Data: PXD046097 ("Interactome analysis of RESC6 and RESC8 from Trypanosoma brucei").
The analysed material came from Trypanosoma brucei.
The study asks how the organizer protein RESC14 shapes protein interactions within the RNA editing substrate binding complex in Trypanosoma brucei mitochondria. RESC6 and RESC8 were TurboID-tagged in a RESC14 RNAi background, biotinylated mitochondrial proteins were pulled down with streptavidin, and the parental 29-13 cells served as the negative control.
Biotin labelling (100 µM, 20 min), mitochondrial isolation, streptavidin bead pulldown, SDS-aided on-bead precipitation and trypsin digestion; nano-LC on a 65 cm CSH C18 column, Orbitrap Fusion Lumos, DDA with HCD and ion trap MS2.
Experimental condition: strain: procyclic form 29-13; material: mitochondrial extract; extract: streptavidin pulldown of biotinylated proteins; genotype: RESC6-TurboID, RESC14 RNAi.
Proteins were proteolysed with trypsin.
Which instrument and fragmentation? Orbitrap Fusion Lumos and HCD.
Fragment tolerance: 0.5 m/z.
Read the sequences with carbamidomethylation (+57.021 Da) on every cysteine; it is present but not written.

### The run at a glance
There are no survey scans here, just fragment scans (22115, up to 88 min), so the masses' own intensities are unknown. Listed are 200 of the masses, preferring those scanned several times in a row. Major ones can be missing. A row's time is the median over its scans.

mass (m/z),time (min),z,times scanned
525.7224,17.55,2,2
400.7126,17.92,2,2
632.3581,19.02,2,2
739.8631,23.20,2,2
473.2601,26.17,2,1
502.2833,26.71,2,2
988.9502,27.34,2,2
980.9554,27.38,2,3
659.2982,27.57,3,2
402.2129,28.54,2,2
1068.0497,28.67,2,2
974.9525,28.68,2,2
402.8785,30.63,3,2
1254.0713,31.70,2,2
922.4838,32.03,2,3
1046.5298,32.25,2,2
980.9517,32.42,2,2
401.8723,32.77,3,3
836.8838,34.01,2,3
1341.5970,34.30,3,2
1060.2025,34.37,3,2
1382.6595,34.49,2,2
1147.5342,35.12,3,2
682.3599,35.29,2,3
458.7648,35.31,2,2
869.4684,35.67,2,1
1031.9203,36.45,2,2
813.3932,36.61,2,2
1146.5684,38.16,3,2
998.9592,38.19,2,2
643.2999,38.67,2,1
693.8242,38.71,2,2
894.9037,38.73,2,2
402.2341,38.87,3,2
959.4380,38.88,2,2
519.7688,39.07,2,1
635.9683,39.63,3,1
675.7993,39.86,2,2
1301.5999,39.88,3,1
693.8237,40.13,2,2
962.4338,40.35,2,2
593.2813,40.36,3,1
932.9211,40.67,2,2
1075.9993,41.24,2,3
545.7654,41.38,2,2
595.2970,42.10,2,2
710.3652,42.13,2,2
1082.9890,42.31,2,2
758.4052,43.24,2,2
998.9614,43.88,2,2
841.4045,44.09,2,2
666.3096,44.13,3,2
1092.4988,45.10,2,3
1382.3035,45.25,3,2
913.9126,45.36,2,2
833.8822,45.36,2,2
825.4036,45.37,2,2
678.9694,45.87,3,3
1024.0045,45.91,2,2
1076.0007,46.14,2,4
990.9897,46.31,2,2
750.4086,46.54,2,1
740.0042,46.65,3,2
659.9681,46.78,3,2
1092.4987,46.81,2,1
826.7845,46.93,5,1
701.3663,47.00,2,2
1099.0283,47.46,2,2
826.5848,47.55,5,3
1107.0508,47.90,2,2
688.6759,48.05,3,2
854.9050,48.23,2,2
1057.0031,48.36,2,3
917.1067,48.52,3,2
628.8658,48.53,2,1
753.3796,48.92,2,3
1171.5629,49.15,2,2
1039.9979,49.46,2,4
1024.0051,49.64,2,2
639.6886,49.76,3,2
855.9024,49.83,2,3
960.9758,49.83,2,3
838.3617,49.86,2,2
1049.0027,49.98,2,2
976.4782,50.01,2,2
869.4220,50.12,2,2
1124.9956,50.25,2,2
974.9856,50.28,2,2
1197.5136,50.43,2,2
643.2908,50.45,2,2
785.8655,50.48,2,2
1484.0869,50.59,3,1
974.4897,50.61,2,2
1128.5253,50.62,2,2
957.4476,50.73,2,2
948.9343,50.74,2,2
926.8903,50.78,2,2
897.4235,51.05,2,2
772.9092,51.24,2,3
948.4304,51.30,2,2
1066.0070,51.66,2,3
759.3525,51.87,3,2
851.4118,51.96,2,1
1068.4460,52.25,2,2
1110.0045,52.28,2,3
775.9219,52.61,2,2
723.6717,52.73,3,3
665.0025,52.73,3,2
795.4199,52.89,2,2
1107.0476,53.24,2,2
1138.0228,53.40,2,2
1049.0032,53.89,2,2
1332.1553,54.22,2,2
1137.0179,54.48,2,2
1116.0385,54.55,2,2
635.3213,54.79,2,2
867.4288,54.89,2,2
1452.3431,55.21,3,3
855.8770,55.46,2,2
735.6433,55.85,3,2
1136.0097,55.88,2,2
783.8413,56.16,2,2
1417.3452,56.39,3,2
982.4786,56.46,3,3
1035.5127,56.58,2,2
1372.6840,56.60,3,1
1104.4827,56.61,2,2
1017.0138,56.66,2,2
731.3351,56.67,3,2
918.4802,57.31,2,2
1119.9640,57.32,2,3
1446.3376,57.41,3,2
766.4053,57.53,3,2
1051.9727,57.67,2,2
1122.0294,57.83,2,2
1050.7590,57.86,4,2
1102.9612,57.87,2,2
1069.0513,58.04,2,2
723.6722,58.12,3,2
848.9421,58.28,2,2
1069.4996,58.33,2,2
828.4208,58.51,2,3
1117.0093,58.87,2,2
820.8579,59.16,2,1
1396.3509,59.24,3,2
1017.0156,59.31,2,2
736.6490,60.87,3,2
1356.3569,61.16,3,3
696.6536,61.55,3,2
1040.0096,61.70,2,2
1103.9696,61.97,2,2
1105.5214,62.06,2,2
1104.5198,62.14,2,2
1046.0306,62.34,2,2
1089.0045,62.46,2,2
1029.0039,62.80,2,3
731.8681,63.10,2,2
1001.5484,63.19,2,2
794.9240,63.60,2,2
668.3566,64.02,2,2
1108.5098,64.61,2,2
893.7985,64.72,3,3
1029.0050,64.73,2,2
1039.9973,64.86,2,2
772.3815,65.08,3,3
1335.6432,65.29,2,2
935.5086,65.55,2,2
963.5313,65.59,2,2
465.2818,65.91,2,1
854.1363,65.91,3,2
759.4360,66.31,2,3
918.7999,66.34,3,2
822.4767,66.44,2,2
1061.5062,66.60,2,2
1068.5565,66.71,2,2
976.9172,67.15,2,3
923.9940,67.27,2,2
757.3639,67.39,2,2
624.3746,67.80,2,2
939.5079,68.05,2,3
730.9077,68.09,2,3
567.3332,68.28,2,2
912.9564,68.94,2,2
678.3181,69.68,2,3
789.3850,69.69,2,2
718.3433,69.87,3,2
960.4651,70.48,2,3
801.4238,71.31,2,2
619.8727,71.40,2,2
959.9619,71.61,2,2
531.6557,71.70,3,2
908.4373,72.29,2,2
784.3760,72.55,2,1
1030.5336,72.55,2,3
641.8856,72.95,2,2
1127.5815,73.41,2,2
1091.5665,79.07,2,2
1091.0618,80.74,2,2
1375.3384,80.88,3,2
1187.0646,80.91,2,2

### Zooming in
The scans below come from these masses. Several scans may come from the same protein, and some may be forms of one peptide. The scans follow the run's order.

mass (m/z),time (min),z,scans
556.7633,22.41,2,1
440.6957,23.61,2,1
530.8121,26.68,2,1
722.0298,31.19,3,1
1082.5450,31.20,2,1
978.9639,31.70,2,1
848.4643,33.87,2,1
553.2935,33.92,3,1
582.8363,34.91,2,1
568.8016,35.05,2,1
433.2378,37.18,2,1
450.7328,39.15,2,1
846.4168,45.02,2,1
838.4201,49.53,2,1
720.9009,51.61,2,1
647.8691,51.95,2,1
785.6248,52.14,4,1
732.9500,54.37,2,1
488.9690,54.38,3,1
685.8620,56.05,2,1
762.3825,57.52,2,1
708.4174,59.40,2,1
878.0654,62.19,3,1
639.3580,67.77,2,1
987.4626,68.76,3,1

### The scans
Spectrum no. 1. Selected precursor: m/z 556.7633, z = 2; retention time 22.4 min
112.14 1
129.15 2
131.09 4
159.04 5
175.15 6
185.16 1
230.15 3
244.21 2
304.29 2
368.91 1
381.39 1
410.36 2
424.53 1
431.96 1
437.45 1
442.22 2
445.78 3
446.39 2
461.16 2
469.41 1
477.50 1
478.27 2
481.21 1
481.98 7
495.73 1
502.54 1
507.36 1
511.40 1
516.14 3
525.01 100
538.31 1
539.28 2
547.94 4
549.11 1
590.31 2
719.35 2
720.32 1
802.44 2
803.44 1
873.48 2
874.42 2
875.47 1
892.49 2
Peptide: SAAM[Oxidation]EEFRR (prob. 90%)
Ions assigned: 131.09 = a2, 159.04 = b2, 175.15 = y1, 230.15 = b3, 304.29 = y4²⁺, 478.27 = y3, 547.94 = prec-H2O²⁺, 719.35 = y5-NH3, 720.32 = y5-NH3 iso1

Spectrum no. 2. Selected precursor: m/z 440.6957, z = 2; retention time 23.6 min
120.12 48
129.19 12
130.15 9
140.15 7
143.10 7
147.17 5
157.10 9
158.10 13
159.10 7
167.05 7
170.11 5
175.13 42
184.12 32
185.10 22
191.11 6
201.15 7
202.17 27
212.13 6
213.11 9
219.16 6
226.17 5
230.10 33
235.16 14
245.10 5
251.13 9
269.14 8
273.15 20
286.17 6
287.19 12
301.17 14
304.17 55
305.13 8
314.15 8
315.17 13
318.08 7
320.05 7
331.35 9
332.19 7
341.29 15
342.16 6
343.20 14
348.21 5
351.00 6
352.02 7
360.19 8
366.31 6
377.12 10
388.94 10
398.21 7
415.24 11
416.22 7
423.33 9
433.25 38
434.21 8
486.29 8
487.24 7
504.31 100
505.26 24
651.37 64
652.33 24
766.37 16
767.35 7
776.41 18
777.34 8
Peptide: NDFAEER (prob. 99%)
Ions assigned: 120.12 = Imm-F, 157.10 = y1-H2O, 158.10 = y1-NH3, 175.13 = y1, 202.17 = a2, 212.13 = b2-H2O, 213.11 = b2-NH3, 230.10 = b2, 286.17 = y2-H2O, 287.19 = y2-NH3, 304.17 = y2, 360.19 = b3-NH3, 377.12 = b3, 415.24 = y3-H2O, 433.25 = y3, 434.21 = y3 iso1, 486.29 = y4-H2O, 504.31 = y4, 505.26 = y4 iso1, 651.37 = y5, 652.33 = y5 iso1, 766.37 = y6, 767.35 = y6 iso1

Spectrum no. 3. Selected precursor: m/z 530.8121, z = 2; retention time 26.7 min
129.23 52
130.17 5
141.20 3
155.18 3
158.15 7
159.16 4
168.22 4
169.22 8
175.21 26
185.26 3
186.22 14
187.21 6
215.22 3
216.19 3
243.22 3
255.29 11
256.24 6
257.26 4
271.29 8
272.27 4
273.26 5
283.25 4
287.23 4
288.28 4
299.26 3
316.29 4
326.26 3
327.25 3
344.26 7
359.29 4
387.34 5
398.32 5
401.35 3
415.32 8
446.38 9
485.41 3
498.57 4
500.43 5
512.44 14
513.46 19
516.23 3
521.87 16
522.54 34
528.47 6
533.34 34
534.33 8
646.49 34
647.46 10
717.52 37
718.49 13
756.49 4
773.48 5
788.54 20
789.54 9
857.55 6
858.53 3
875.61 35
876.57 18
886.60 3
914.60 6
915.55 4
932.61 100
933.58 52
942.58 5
Peptide: KGSAALSSAIR (prob. 99%)
Ions assigned: 168.22 = b2-H2O, 169.22 = b2-NH3, 175.21 = y1, 186.22 = b2, 255.29 = b3-H2O, 271.29 = y2-NH3, 273.26 = b3, 288.28 = y2, 316.29 = a4, 326.26 = b4-H2O, 327.25 = b4-NH3, 344.26 = b4, 359.29 = y3, 398.32 = b5-NH3, 415.32 = b5, 446.38 = y4, 500.43 = a6, 521.87 = prec-H2O²⁺, 528.47 = b6, 533.34 = y5, 534.33 = y5 iso1, 646.49 = y6, 647.46 = y6 iso1, 717.52 = y7, 718.49 = y7 iso1, 756.49 = b9-NH3, 773.48 = b9, 788.54 = y8, 789.54 = y8 iso1, 857.55 = y9-H2O, 875.61 = y9, 876.57 = y9 iso1, 886.60 = b10, 914.60 = y10-H2O, 932.61 = y10, 933.58 = y10 iso1

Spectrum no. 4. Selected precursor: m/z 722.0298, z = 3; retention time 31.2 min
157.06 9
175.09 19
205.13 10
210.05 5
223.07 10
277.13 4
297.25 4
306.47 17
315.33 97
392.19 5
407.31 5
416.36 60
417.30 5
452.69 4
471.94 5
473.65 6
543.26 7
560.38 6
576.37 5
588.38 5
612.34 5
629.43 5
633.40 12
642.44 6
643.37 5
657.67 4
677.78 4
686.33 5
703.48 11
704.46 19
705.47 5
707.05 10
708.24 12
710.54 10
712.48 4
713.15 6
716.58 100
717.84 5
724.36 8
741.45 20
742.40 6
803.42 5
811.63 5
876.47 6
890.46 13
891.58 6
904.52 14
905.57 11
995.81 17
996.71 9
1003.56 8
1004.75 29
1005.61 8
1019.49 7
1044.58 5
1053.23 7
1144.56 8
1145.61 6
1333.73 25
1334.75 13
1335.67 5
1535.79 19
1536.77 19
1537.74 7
Peptide: RQEEVVYVTNDSDQGLRR (prob. 99%)
Ions assigned: 175.09 = y1, 315.33 = y5²⁺, 416.36 = y7²⁺, 452.69 = b7²⁺, 543.26 = b4, 612.34 = y5-NH3, 629.43 = y5, 642.44 = b5, 703.48 = y12-H2O²⁺, 712.48 = y12²⁺, 724.36 = b6-NH3, 741.45 = b6, 742.40 = b6 iso1, 811.63 = y14²⁺, 904.52 = b7, 995.81 = b17²⁺ or y17-H2O²⁺, 1003.56 = b8, 1004.75 = y17²⁺, 1144.56 = y10-NH3, 1145.61 = y10-NH3 iso1, 1333.73 = b11, 1334.75 = b11 iso1, 1535.79 = b13, 1536.77 = b13 iso1

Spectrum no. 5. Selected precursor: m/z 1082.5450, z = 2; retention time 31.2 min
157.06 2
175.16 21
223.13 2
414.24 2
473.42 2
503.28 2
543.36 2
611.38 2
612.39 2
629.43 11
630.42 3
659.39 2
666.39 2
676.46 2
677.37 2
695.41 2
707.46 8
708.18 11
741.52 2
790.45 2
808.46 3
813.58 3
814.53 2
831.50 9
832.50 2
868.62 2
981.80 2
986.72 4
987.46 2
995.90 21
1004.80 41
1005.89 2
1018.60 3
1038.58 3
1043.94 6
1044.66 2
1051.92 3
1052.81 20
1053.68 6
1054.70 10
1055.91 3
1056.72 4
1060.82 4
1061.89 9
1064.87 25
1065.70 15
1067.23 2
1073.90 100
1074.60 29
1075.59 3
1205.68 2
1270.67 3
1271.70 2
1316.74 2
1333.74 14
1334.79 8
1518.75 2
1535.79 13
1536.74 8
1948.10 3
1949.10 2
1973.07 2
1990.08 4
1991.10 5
Same neutral mass as scan 4, in a different charge state and at about the same time. The peaks in common include that scan's b4, b6, b11, b13, y1, y5 and y17²⁺.
Peptide: RQEEVVYVTNDSDQGLRR (prob. 98%)
Ions assigned: 175.16 = y1, 414.24 = b3, 543.36 = b4, 611.38 = y5-H2O, 612.39 = y5-NH3, 629.43 = y5, 630.42 = y5 iso1, 741.52 = b6, 813.58 = y7-H2O, 831.50 = y7, 832.50 = y7 iso1, 995.90 = b17²⁺ or y17-H2O²⁺, 1004.80 = y17²⁺, 1073.90 = prec-H2O²⁺, 1316.74 = b11-NH3, 1333.74 = b11, 1334.79 = b11 iso1, 1518.75 = b13-NH3, 1535.79 = b13, 1536.74 = b13 iso1, 1973.07 = b17-NH3

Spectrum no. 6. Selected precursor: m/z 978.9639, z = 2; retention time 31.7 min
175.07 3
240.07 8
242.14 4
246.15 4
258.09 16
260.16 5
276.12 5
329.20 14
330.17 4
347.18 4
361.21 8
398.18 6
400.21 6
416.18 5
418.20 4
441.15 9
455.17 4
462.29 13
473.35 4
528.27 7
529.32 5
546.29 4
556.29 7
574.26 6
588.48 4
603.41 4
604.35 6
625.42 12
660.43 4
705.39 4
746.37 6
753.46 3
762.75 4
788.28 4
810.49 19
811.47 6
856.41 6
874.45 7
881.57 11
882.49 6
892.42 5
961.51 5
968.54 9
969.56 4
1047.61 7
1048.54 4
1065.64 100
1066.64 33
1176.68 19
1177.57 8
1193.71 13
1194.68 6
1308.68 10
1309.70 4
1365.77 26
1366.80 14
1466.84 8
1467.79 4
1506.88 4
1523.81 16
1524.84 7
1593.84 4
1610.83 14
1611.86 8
Peptide: SSTASGTGDQPSAGQYTTLK (prob. 99%)
Ions assigned: 175.07 = b2, 258.09 = b3-H2O, 260.16 = y2, 276.12 = b3, 329.20 = b4-H2O, 347.18 = b4, 361.21 = y3, 416.18 = b5-H2O, 462.29 = y4, 473.35 = b6-H2O, 574.26 = b7-H2O, 625.42 = y5, 746.37 = b9-H2O, 753.46 = y6, 810.49 = y7, 811.47 = y7 iso1, 874.45 = b10-H2O, 881.57 = y8, 882.49 = y8 iso1, 892.42 = b10, 961.51 = a11, 968.54 = y9, 969.56 = y9 iso1, 1047.61 = y10-H2O, 1065.64 = y10, 1066.64 = y10 iso1, 1176.68 = y11-NH3, 1177.57 = y11-NH3 iso1, 1193.71 = y11, 1194.68 = y11 iso1, 1308.68 = y12, 1309.70 = y12 iso1, 1365.77 = y13, 1366.80 = y13 iso1, 1466.84 = y14, 1523.81 = y15, 1524.84 = y15 iso1, 1593.84 = y16-NH3, 1610.83 = y16, 1611.86 = y16 iso1

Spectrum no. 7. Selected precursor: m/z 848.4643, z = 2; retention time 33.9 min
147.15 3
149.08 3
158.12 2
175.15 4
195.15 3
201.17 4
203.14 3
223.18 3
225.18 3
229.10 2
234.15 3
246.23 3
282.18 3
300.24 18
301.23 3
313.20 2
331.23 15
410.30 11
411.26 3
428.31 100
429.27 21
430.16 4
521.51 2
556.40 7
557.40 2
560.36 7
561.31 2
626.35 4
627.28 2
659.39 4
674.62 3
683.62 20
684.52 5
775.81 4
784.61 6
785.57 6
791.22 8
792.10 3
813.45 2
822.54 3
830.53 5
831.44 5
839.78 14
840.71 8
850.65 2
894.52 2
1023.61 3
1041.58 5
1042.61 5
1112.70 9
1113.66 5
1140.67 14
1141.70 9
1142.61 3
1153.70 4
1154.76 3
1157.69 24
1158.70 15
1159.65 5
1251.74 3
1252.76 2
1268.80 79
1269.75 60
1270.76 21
Peptide: DISGPRPGNFVKPPSK (prob. 99%)
Ions assigned: 147.15 = y1, 201.17 = a2, 229.10 = b2, 234.15 = y2, 313.20 = y3-H2O, 331.23 = y3, 410.30 = y4-H2O, 428.31 = y4, 429.27 = y4 iso1, 556.40 = y5, 557.40 = y5 iso1, 626.35 = b6, 683.62 = b13²⁺, 784.61 = y7-H2O, 839.78 = prec-H2O²⁺, 894.52 = b9, 1023.61 = b10-H2O, 1041.58 = b10, 1112.70 = a11, 1140.67 = b11, 1141.70 = b11 iso1, 1251.74 = b12-NH3, 1252.76 = b12-NH3 iso1, 1268.80 = b12, 1269.75 = b12 iso1

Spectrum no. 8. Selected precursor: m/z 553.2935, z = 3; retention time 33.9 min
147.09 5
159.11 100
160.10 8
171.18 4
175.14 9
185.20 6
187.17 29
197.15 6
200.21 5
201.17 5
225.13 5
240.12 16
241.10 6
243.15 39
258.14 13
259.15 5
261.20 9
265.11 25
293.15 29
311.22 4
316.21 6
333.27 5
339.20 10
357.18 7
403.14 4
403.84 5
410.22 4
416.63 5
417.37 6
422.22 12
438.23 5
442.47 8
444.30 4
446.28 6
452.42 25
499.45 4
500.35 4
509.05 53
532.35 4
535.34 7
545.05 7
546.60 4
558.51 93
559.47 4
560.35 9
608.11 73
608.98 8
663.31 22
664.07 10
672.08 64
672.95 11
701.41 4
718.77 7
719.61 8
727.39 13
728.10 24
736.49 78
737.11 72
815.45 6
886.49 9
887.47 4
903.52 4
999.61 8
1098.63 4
Peptide: SVEQVVLANGESNRR (prob. 99%)
Ions assigned: 159.11 = a2, 175.14 = y1, 187.17 = b2, 316.21 = b3, 416.63 = y7²⁺, 444.30 = b4, 452.42 = y8²⁺, 499.45 = b10²⁺, 509.05 = y9²⁺, 532.35 = y4, 558.51 = y10²⁺, 608.11 = y11²⁺, 663.31 = y12-NH3²⁺ or y12-H2O²⁺, 672.08 = y12²⁺, 701.41 = y6-NH3, 727.39 = y13-H2O²⁺ or a7, 736.49 = y13²⁺, 886.49 = y8-NH3, 887.47 = y8-NH3 iso1, 903.52 = y8

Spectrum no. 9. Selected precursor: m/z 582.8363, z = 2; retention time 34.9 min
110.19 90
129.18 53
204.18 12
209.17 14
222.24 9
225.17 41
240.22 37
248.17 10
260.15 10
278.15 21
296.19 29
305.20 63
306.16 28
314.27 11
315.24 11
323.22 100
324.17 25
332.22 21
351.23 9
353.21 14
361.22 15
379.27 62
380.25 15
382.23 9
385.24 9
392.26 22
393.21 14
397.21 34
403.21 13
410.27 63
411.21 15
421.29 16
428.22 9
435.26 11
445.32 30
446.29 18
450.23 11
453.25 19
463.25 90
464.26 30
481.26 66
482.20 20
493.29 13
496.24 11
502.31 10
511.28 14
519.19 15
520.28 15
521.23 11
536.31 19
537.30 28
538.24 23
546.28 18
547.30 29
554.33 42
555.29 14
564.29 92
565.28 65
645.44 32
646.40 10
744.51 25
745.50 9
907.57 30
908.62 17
Peptide: EKYVSLIQGK (prob. 99%)
Ions assigned: 129.18 = y1-H2O, 204.18 = y2, 240.22 = b2-H2O, 314.27 = y3-H2O or y6-H2O²⁺, 323.22 = y6²⁺, 332.22 = y3, 403.21 = b3-H2O, 421.29 = b3, 428.22 = y4-NH3, 445.32 = y4, 481.26 = b8²⁺, 502.31 = b4-H2O, 645.44 = y6, 646.40 = y6 iso1, 744.51 = y7, 745.50 = y7 iso1, 907.57 = y8, 908.62 = y8 iso1

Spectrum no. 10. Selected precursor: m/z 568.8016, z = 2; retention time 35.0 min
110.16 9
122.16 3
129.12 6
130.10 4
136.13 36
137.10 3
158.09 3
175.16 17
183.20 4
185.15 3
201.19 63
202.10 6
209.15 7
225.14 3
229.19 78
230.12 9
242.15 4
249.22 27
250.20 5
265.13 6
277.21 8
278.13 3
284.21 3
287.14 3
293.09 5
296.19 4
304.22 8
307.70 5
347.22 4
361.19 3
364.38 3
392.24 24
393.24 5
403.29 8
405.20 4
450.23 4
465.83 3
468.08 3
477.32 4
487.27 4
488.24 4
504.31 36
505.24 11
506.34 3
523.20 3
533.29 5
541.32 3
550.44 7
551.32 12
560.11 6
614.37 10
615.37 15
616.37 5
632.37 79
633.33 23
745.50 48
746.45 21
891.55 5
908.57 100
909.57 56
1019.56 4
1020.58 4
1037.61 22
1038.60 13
Peptide: VEYIQTVER (prob. 99%)
Ions assigned: 136.13 = Imm-Y, 158.09 = y1-NH3, 175.16 = y1, 201.19 = a2, 229.19 = b2, 287.14 = y2-NH3, 304.22 = y2, 392.24 = b3, 393.24 = b3 iso1, 403.29 = y3, 477.32 = a4, 504.31 = y4, 614.37 = y5-H2O, 615.37 = b5-H2O or y5-NH3, 632.37 = y5, 745.50 = y6, 746.45 = y6 iso1, 891.55 = y7-NH3, 908.57 = y7, 909.57 = y7 iso1, 1019.56 = y8-H2O, 1037.61 = y8, 1038.60 = y8 iso1

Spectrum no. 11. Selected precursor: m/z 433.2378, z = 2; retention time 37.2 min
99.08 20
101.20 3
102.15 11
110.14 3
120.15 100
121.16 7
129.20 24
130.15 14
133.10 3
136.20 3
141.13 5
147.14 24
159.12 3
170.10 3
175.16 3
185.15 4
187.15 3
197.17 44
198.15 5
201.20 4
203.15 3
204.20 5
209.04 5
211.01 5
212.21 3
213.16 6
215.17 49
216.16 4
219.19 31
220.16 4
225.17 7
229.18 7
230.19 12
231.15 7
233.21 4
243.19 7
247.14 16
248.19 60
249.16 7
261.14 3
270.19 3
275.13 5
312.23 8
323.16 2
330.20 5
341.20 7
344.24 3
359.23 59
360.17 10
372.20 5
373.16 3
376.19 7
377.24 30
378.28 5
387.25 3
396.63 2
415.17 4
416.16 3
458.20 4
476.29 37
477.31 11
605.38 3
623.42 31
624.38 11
Peptide: ELFVETK (prob. 99%)
Ions assigned: 102.15 = a1, 120.15 = Imm-F, 129.20 = y1-H2O, 147.14 = y1, 215.17 = a2, 225.17 = b2-H2O, 230.19 = y2-H2O, 243.19 = b2, 248.19 = y2, 359.23 = y3-H2O, 372.20 = b3-H2O, 377.24 = y3, 378.28 = y3 iso1, 476.29 = y4, 477.31 = y4 iso1, 605.38 = y5-H2O, 623.42 = y5, 624.38 = y5 iso1

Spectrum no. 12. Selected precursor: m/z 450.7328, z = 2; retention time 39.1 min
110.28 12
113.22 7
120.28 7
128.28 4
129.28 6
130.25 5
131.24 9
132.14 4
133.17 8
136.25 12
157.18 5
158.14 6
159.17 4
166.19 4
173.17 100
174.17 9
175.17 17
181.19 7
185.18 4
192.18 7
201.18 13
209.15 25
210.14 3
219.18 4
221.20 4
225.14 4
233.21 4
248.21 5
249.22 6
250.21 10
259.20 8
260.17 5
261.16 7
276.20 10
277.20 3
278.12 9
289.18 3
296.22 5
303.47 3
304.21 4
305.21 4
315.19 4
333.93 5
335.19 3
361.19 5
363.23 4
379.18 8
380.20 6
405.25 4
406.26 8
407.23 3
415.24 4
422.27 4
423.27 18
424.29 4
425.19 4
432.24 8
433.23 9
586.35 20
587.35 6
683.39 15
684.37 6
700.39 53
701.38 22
Peptide: SLNYFTR (prob. 99%)
Ions assigned: 136.25 = Imm-Y, 157.18 = y1-H2O, 158.14 = y1-NH3, 173.17 = a2, 175.17 = y1, 201.18 = b2, 259.20 = y2-NH3, 276.20 = y2, 315.19 = b3, 405.25 = y3-H2O, 406.26 = y3-NH3, 423.27 = y3, 424.29 = y3 iso1, 586.35 = y4, 587.35 = y4 iso1, 683.39 = y5-NH3, 684.37 = y5-NH3 iso1, 700.39 = y5, 701.38 = y5 iso1

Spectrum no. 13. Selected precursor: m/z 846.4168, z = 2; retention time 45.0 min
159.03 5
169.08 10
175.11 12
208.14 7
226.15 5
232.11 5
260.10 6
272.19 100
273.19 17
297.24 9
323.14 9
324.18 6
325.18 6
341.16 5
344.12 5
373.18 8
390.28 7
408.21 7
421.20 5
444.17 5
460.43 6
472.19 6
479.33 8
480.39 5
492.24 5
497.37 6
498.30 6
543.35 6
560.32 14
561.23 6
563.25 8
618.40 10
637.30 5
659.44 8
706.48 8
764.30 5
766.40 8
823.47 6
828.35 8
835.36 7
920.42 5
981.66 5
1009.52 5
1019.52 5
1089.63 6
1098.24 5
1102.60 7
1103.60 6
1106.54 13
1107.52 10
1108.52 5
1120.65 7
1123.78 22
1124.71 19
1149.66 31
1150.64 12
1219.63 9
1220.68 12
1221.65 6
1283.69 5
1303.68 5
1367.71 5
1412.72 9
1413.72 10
Peptide: AGPVM[Oxidation]APATGFIAANCK (prob. 90%)
Ions assigned: 208.14 = b3-H2O, 226.15 = b3, 297.24 = a4, 421.20 = y3, 444.17 = a5, 472.19 = b5, 492.24 = y4, 543.35 = b6, 563.25 = y5, 659.44 = y6-NH3, 823.47 = y7, 981.66 = y9, 1149.66 = y11, 1150.64 = y11 iso1, 1220.68 = y12, 1221.65 = y12 iso1

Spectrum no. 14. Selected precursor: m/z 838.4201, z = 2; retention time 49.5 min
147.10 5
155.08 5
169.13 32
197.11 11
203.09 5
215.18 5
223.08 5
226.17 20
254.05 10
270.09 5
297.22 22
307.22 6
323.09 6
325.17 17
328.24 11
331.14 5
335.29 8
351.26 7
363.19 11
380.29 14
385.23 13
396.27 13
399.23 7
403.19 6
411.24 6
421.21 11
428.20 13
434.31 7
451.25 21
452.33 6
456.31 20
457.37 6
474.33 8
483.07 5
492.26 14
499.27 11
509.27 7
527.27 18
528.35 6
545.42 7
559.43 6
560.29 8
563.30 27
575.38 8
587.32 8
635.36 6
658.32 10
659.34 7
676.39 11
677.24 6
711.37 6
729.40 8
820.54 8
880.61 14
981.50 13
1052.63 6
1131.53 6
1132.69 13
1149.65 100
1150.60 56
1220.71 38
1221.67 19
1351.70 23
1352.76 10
Relative to scan 13, the neutral mass is about 15.99 Da lighter. Recurring here: that scan's b3, y3, y4, y5, y9, y11 and y12. Shifted by that mass: scan 13's b5 to 456.31, b6 to 527.27.
Peptide: AGPVMAPATGFIAANCK (prob. 99%)
Ions assigned: 147.10 = y1, 226.17 = b3, 297.22 = a4, 325.17 = b4, 403.19 = y3-H2O, 421.21 = y3, 428.20 = a5, 456.31 = b5, 457.37 = b5 iso1, 474.33 = y4-H2O, 492.26 = y4, 499.27 = a6, 509.27 = b6-H2O, 527.27 = b6, 528.35 = b6 iso1, 545.42 = y5-H2O, 563.30 = y5, 575.38 = y11²⁺, 658.32 = y6-H2O, 676.39 = y6, 677.24 = y6 iso1, 880.61 = y8, 981.50 = y9, 1052.63 = y10, 1131.53 = y11-H2O, 1149.65 = y11, 1150.60 = y11 iso1, 1220.71 = y12, 1221.67 = y12 iso1, 1351.70 = y13

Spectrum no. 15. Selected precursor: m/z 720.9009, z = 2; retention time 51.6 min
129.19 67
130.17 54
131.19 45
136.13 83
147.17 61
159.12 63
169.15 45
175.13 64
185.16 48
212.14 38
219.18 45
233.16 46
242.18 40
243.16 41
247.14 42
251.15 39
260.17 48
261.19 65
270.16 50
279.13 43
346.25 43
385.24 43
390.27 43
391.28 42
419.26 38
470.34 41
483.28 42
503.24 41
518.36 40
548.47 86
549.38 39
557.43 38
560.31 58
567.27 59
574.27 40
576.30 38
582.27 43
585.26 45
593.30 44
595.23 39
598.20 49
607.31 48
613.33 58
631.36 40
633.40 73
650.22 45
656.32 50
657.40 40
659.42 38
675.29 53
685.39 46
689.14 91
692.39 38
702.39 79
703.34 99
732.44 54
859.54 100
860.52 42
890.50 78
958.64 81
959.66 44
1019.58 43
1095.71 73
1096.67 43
Peptide: M[Oxidation]VVHVLEELSLR (prob. 90%)
Ions assigned: 175.13 = y1, 219.18 = a2, 247.14 = b2, 346.25 = b3, 483.28 = b4, 548.47 = y9²⁺, 582.27 = b5, 598.20 = y10²⁺, 859.54 = y7, 860.52 = y7 iso1, 958.64 = y8, 959.66 = y8 iso1, 1095.71 = y9, 1096.67 = y9 iso1

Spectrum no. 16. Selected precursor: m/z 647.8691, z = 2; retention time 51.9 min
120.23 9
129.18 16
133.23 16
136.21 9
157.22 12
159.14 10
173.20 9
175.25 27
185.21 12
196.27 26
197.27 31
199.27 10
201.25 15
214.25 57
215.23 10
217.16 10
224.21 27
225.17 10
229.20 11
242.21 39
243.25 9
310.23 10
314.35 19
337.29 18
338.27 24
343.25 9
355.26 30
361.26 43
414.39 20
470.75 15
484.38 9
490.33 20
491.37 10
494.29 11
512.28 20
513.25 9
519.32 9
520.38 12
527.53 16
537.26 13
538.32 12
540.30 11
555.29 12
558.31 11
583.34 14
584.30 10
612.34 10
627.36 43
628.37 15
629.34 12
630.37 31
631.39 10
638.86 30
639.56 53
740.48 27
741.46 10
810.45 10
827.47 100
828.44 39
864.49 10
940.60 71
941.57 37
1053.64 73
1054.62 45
Peptide: QLLLSLHEWR (prob. 99%)
Ions assigned: 157.22 = y1-H2O, 159.14 = Imm-W, 175.25 = y1, 214.25 = a2, 224.21 = b2-H2O, 242.21 = b2, 337.29 = b3-H2O, 338.27 = b3-NH3, 343.25 = y2-H2O, 355.26 = b3, 361.26 = y2, 414.39 = y6²⁺, 490.33 = y3, 527.53 = y8²⁺, 555.29 = b5, 627.36 = y4, 628.37 = y4 iso1, 638.86 = prec-H2O²⁺, 740.48 = y5, 741.46 = y5 iso1, 810.45 = y6-NH3, 827.47 = y6, 828.44 = y6 iso1, 940.60 = y7, 941.57 = y7 iso1, 1053.64 = y8, 1054.62 = y8 iso1

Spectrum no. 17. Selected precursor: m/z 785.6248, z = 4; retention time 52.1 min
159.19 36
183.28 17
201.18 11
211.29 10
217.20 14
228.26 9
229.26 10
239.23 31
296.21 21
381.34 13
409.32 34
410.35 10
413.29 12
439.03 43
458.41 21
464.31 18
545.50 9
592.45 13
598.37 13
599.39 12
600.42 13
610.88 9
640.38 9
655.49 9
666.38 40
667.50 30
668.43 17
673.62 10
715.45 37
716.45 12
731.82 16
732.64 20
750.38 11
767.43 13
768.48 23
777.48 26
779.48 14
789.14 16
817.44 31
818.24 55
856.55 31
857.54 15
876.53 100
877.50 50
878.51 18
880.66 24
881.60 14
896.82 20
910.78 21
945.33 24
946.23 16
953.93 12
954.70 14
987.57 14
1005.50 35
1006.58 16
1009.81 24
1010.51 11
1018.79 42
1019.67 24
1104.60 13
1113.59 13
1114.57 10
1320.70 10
Peptide: THGLPTVDRNELENGWSEVEPISDGEMK (prob. 99%)
Ions assigned: 159.19 = Imm-W, 211.29 = a2, 239.23 = b2, 296.21 = b3, 381.34 = a4, 409.32 = b4, 410.35 = b4 iso1, 439.03 = y8²⁺, 464.31 = y4, 610.88 = b11²⁺, 666.38 = y6, 779.48 = y7, 789.14 = b14²⁺, 817.44 = b15²⁺, 876.53 = y8, 877.50 = y8 iso1, 910.78 = b16²⁺, 953.93 = b17²⁺, 987.57 = y9-H2O, 1005.50 = y9, 1006.58 = y9 iso1, 1009.81 = b18-H2O²⁺, 1018.79 = b18²⁺, 1104.60 = y10, 1320.70 = y12

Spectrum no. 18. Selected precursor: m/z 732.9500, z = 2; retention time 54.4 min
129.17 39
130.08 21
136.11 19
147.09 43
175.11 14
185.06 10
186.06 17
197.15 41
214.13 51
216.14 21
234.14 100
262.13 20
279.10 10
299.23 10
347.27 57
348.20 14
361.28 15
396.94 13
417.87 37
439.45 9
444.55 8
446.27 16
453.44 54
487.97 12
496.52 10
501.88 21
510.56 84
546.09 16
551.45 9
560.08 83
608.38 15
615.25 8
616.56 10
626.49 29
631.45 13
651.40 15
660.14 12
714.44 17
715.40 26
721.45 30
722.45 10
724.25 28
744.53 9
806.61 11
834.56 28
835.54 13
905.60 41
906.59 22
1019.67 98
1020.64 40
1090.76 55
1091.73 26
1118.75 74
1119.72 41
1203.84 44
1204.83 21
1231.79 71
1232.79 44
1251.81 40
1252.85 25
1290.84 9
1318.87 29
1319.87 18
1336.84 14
Peptide: GRPPSLLLANVLSK (prob. 99%)
Ions assigned: 129.17 = y1-H2O, 147.09 = y1, 186.06 = a2, 197.15 = b2-NH3, 214.13 = b2, 216.14 = y2-H2O, 234.14 = y2, 347.27 = y3, 361.28 = b7²⁺, 417.87 = b8²⁺, 446.27 = y4, 453.44 = b9²⁺, 510.56 = b10²⁺, 560.08 = b11²⁺, 608.38 = b6, 616.56 = b12²⁺, 626.49 = y12²⁺, 631.45 = y6, 660.14 = b13²⁺, 721.45 = b7, 722.45 = b7 iso1, 724.25 = prec-H2O²⁺, 744.53 = y7, 806.61 = a8, 834.56 = b8, 835.54 = b8 iso1, 905.60 = b9, 906.59 = b9 iso1, 1019.67 = b10, 1020.64 = b10 iso1, 1118.75 = b11, 1119.72 = b11 iso1, 1231.79 = b12, 1232.79 = b12 iso1, 1251.81 = y12, 1252.85 = y12 iso1, 1290.84 = a13, 1318.87 = b13, 1319.87 = b13 iso1

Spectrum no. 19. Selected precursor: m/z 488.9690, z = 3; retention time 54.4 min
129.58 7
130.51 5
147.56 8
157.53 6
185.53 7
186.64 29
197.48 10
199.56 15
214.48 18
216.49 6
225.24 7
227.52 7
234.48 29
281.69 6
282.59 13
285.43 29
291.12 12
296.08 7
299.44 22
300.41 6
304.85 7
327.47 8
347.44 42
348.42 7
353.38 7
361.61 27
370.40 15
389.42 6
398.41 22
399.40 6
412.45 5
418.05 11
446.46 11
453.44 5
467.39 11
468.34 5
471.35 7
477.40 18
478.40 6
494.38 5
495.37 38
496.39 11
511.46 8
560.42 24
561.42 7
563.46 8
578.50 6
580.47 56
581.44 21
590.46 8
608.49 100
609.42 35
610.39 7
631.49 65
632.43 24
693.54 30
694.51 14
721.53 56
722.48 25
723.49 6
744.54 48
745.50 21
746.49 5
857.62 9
The same neutral mass as scan 18, in a different charge state and at about the same time. Recurring here: that scan's b7, b7²⁺, b8²⁺, b9²⁺, y3, y4, y6 and y7.
Peptide: GRPPSLLLANVLSK (prob. 99%)
Ions assigned: 304.85 = b6²⁺, 347.44 = y3, 361.61 = b7²⁺, 418.05 = b8²⁺, 446.46 = y4, 453.44 = b9²⁺, 467.39 = a5, 495.37 = b5, 496.39 = b5 iso1, 560.42 = y5, 561.42 = y5 iso1, 580.47 = a6, 590.46 = b6-H2O, 608.49 = b6, 609.42 = b6 iso1, 631.49 = y6, 632.43 = y6 iso1, 721.53 = b7, 722.48 = b7 iso1, 744.54 = y7, 745.50 = y7 iso1, 857.62 = y8

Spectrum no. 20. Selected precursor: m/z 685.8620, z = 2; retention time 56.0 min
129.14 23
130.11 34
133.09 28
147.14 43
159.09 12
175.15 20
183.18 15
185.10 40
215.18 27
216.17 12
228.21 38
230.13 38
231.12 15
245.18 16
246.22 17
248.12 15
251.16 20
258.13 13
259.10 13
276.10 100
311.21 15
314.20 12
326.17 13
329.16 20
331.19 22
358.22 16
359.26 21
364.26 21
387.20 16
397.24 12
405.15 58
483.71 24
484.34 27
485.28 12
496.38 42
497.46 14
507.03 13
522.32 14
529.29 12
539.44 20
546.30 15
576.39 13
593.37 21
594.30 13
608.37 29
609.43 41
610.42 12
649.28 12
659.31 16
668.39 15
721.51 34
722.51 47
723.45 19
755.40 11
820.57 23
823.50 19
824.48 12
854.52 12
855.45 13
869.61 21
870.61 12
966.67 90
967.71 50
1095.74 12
Peptide: CDEPFILHLVK (prob. 99%)
Ions assigned: 129.14 = y1-H2O, 130.11 = y1-NH3, 133.09 = a1, 147.14 = y1, 228.21 = y2-H2O, 246.22 = y2, 248.12 = a2, 258.13 = b2-H2O, 276.10 = b2, 359.26 = y3, 387.20 = b3-H2O, 405.15 = b3, 496.38 = y4, 497.46 = y4 iso1, 609.43 = y5, 610.42 = y5 iso1, 649.28 = b5, 722.51 = y6, 723.45 = y6 iso1, 869.61 = y7, 870.61 = y7 iso1, 966.67 = y8, 967.71 = y8 iso1, 1095.74 = y9

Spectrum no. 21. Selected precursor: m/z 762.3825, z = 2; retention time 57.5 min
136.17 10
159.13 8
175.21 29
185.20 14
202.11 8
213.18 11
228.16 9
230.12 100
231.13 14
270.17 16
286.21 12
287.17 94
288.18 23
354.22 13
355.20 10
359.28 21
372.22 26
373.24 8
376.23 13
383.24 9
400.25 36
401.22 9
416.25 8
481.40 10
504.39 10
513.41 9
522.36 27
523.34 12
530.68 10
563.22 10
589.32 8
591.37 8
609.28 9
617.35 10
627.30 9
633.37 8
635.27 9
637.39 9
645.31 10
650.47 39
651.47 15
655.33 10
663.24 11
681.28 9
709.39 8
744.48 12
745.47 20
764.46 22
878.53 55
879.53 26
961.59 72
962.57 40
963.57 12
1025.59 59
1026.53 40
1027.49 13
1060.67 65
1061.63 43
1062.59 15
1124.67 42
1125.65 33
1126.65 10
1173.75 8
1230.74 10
Peptide: NDGLVM[Oxidation]DIQYAIR (prob. 99%)
Ions assigned: 136.17 = Imm-Y, 175.21 = y1, 202.11 = a2, 213.18 = b2-NH3, 230.12 = b2, 270.17 = b3-NH3, 287.17 = b3, 359.28 = y3, 372.22 = a4, 383.24 = b4-NH3, 400.25 = b4, 401.22 = b4 iso1, 481.40 = b5-H2O, 504.39 = y4-H2O, 513.41 = y8²⁺, 522.36 = y4, 523.34 = y4 iso1, 633.37 = y5-NH3, 650.47 = y5, 651.47 = y5 iso1, 745.47 = y6-H2O, 878.53 = y7, 879.53 = y7 iso1, 1025.59 = y8, 1026.53 = y8 iso1, 1124.67 = y9, 1125.65 = y9 iso1

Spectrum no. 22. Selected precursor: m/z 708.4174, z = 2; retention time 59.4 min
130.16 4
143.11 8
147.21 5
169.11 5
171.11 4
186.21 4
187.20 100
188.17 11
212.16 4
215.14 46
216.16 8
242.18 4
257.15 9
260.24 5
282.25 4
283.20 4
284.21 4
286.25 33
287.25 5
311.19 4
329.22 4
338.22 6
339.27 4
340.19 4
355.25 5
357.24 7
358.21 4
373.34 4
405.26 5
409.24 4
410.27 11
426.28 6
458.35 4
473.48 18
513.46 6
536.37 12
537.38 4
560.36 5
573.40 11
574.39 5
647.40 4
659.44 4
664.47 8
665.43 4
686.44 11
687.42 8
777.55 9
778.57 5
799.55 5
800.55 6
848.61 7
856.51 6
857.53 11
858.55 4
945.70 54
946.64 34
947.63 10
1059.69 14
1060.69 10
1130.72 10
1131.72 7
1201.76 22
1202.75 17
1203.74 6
Peptide: TIAANPALQYLLK (prob. 99%)
Ions assigned: 130.16 = y1-NH3, 147.21 = y1, 187.20 = a2, 215.14 = b2, 242.18 = y2-H2O, 260.24 = y2, 286.25 = b3, 329.22 = a4, 355.25 = y3-H2O, 357.24 = b4, 373.34 = y3, 473.48 = y8²⁺, 536.37 = y4, 537.38 = y4 iso1, 647.40 = y5-NH3, 664.47 = y5, 665.43 = y5 iso1, 777.55 = y6, 778.57 = y6 iso1, 848.61 = y7, 945.70 = y8, 946.64 = y8 iso1, 1059.69 = y9, 1060.69 = y9 iso1, 1130.72 = y10, 1131.72 = y10 iso1, 1201.76 = y11, 1202.75 = y11 iso1

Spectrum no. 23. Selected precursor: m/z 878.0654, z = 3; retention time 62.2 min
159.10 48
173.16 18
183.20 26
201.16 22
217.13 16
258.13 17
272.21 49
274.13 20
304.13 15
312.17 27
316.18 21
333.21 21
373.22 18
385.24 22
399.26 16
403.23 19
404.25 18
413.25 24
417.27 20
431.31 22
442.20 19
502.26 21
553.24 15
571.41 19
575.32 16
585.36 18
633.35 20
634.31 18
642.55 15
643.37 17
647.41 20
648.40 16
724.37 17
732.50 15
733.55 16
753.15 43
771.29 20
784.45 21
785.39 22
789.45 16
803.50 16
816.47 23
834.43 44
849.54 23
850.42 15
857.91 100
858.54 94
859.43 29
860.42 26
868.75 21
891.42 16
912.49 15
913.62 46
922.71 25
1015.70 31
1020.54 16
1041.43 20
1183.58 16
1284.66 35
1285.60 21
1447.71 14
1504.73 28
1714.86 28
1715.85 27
Peptide: LSESWWEPLGYGWEQHNEEQK (prob. 99%)
Ions assigned: 159.10 = Imm-W, 173.16 = a2, 183.20 = b2-H2O, 201.16 = b2, 312.17 = b3-H2O, 399.26 = b4-H2O, 404.25 = y3, 417.27 = b4, 575.32 = a5, 585.36 = b5-H2O, 647.41 = y5, 724.37 = y11²⁺, 753.15 = y12²⁺, 784.45 = y6, 789.45 = b6, 857.91 = y14²⁺, 912.49 = y7, 913.62 = y15-H2O²⁺, 922.71 = y15²⁺, 1015.70 = y16²⁺, 1041.43 = y8, 1284.66 = y10, 1285.60 = y10 iso1, 1447.71 = y11, 1504.73 = y12, 1714.86 = y14, 1715.85 = y14 iso1

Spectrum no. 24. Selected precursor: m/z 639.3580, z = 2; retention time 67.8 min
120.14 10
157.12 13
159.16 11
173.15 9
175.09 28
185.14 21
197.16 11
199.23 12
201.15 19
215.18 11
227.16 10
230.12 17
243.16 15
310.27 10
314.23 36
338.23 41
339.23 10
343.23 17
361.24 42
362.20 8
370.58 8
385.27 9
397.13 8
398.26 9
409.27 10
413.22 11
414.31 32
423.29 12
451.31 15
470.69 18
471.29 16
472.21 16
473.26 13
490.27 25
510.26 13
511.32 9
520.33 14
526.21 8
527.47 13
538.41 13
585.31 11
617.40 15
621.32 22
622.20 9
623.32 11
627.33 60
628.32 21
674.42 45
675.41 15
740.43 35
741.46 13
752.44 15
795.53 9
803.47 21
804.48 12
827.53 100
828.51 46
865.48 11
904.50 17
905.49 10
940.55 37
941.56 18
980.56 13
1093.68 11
Relative to scan 16, the neutral mass is about 17.02 Da lighter. Shared peaks include scan 16's y2, y3, y4, y5, y6, y6²⁺, y7 and y8²⁺. Moved by the same mass: scan 16's b3 to 338.23, b5 to 538.41.
Peptide: [Gln->pyro-Glu]-QLLLSLHEWR (prob. 99%)
Ions assigned: 157.12 = y1-H2O, 159.16 = Imm-W, 175.09 = y1, 197.16 = a2, 310.27 = a3, 338.23 = b3, 343.23 = y2-H2O, 361.24 = y2, 362.20 = y2 iso1, 414.31 = y6²⁺, 423.29 = a4, 451.31 = b4, 490.27 = y3, 520.33 = b5-H2O, 527.47 = y8²⁺, 538.41 = b5, 627.33 = y4, 628.32 = y4 iso1, 740.43 = y5, 741.46 = y5 iso1, 827.53 = y6, 828.51 = y6 iso1, 940.55 = y7, 941.56 = y7 iso1

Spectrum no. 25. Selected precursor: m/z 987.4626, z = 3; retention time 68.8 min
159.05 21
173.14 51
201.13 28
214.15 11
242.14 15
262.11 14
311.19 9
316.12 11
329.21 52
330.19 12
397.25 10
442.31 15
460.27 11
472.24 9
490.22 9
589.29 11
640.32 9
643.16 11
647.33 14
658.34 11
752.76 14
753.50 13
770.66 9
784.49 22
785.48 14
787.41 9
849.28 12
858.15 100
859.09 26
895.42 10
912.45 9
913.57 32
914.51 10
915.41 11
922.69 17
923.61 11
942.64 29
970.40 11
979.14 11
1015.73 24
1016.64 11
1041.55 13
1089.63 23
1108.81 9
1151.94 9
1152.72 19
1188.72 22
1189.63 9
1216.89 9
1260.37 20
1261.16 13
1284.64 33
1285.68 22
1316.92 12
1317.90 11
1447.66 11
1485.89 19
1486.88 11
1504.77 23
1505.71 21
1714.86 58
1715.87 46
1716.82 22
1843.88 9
Compared with scan 23, the neutral mass is about 328.19 Da heavier. Recurring here: that scan's y10, y11, y12, y12²⁺, y14, y14²⁺, y15²⁺ and y16²⁺.
Peptide: SLQLSESWWEPLGYGWEQHNEEQK (prob. 90%)
Ions assigned: 159.05 = Imm-W, 173.14 = a2, 201.13 = b2, 311.19 = b3-H2O, 329.21 = b3, 442.31 = b4, 640.32 = b6-H2O, 647.33 = y5, 658.34 = b6, 752.76 = y12²⁺, 784.49 = y6, 785.48 = y6 iso1, 858.15 = y14²⁺, 895.42 = y7-NH3, 912.45 = y7, 913.57 = b8-H2O or y15-H2O²⁺, 922.69 = y15²⁺, 1015.73 = y16²⁺, 1041.55 = y8, 1108.81 = y17²⁺, 1151.94 = y18²⁺, 1216.89 = y19²⁺, 1260.37 = y20²⁺, 1284.64 = y10, 1285.68 = y10 iso1, 1316.92 = y21²⁺, 1447.66 = y11, 1504.77 = y12, 1505.71 = y12 iso1, 1714.86 = y14, 1715.87 = y14 iso1, 1843.88 = y15

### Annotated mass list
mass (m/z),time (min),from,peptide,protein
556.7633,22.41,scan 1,SAAM[Oxidation]EEFRR,Tb08.5H5.480
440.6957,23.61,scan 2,NDFAEER,Tb08.5H5.480
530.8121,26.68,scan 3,KGSAALSSAIR,Tb08.5H5.480
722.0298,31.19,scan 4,RQEEVVYVTNDSDQGLRR,Tb08.5H5.480
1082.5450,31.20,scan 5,RQEEVVYVTNDSDQGLRR,Tb08.5H5.480
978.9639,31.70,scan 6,SSTASGTGDQPSAGQYTTLK,Tb08.5H5.480
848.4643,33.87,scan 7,DISGPRPGNFVKPPSK,Tb08.5H5.480
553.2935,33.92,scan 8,SVEQVVLANGESNRR,Tb08.5H5.480
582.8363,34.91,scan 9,EKYVSLIQGK,Tb08.5H5.480
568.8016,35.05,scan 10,VEYIQTVER,Tb08.5H5.480
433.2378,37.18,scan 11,ELFVETK,Tb08.5H5.480
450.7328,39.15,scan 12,SLNYFTR,Tb08.5H5.480
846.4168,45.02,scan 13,AGPVM[Oxidation]APATGFIAANCK,Tb08.5H5.480
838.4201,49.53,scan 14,AGPVMAPATGFIAANCK,Tb08.5H5.480
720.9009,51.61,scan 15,M[Oxidation]VVHVLEELSLR,Tb08.5H5.480
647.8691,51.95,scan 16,QLLLSLHEWR,Tb08.5H5.480
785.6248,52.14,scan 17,THGLPTVDRNELENGWSEVEPISDGEMK,Tb08.5H5.480
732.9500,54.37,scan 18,GRPPSLLLANVLSK,Tb08.5H5.480
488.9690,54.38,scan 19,GRPPSLLLANVLSK,Tb08.5H5.480
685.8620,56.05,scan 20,CDEPFILHLVK,Tb08.5H5.480
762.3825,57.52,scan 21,NDGLVM[Oxidation]DIQYAIR,Tb08.5H5.480
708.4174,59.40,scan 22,TIAANPALQYLLK,Tb08.5H5.480
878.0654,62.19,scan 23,LSESWWEPLGYGWEQHNEEQK,Tb08.5H5.480
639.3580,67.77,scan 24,[Gln->pyro-Glu]-QLLLSLHEWR,Tb08.5H5.480
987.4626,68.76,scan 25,SLQLSESWWEPLGYGWEQHNEEQK,Tb08.5H5.480

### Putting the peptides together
- Scans 1, 2, 3, 4, 5, 6, 7, 8, 9, 10, 11, 12, 13, 14, 15, 16, 17, 18, 19, 20, 21, 22, 23, 24 and 25: 21 peptides of Uncharacterized protein (Tb08.5H5.480, Q57UJ2). These scans cover residues 795-801, 820-826, 838-847, 909-936, 944-959, 962-985, 1096-1105, 1108-1121, 1186-1196, 1340-1350, 1373-1397, 1474-1493, 1509-1517, 1525-1566, 1576-1588, 1647-1655 and 1669-1683 of its 1788 residues.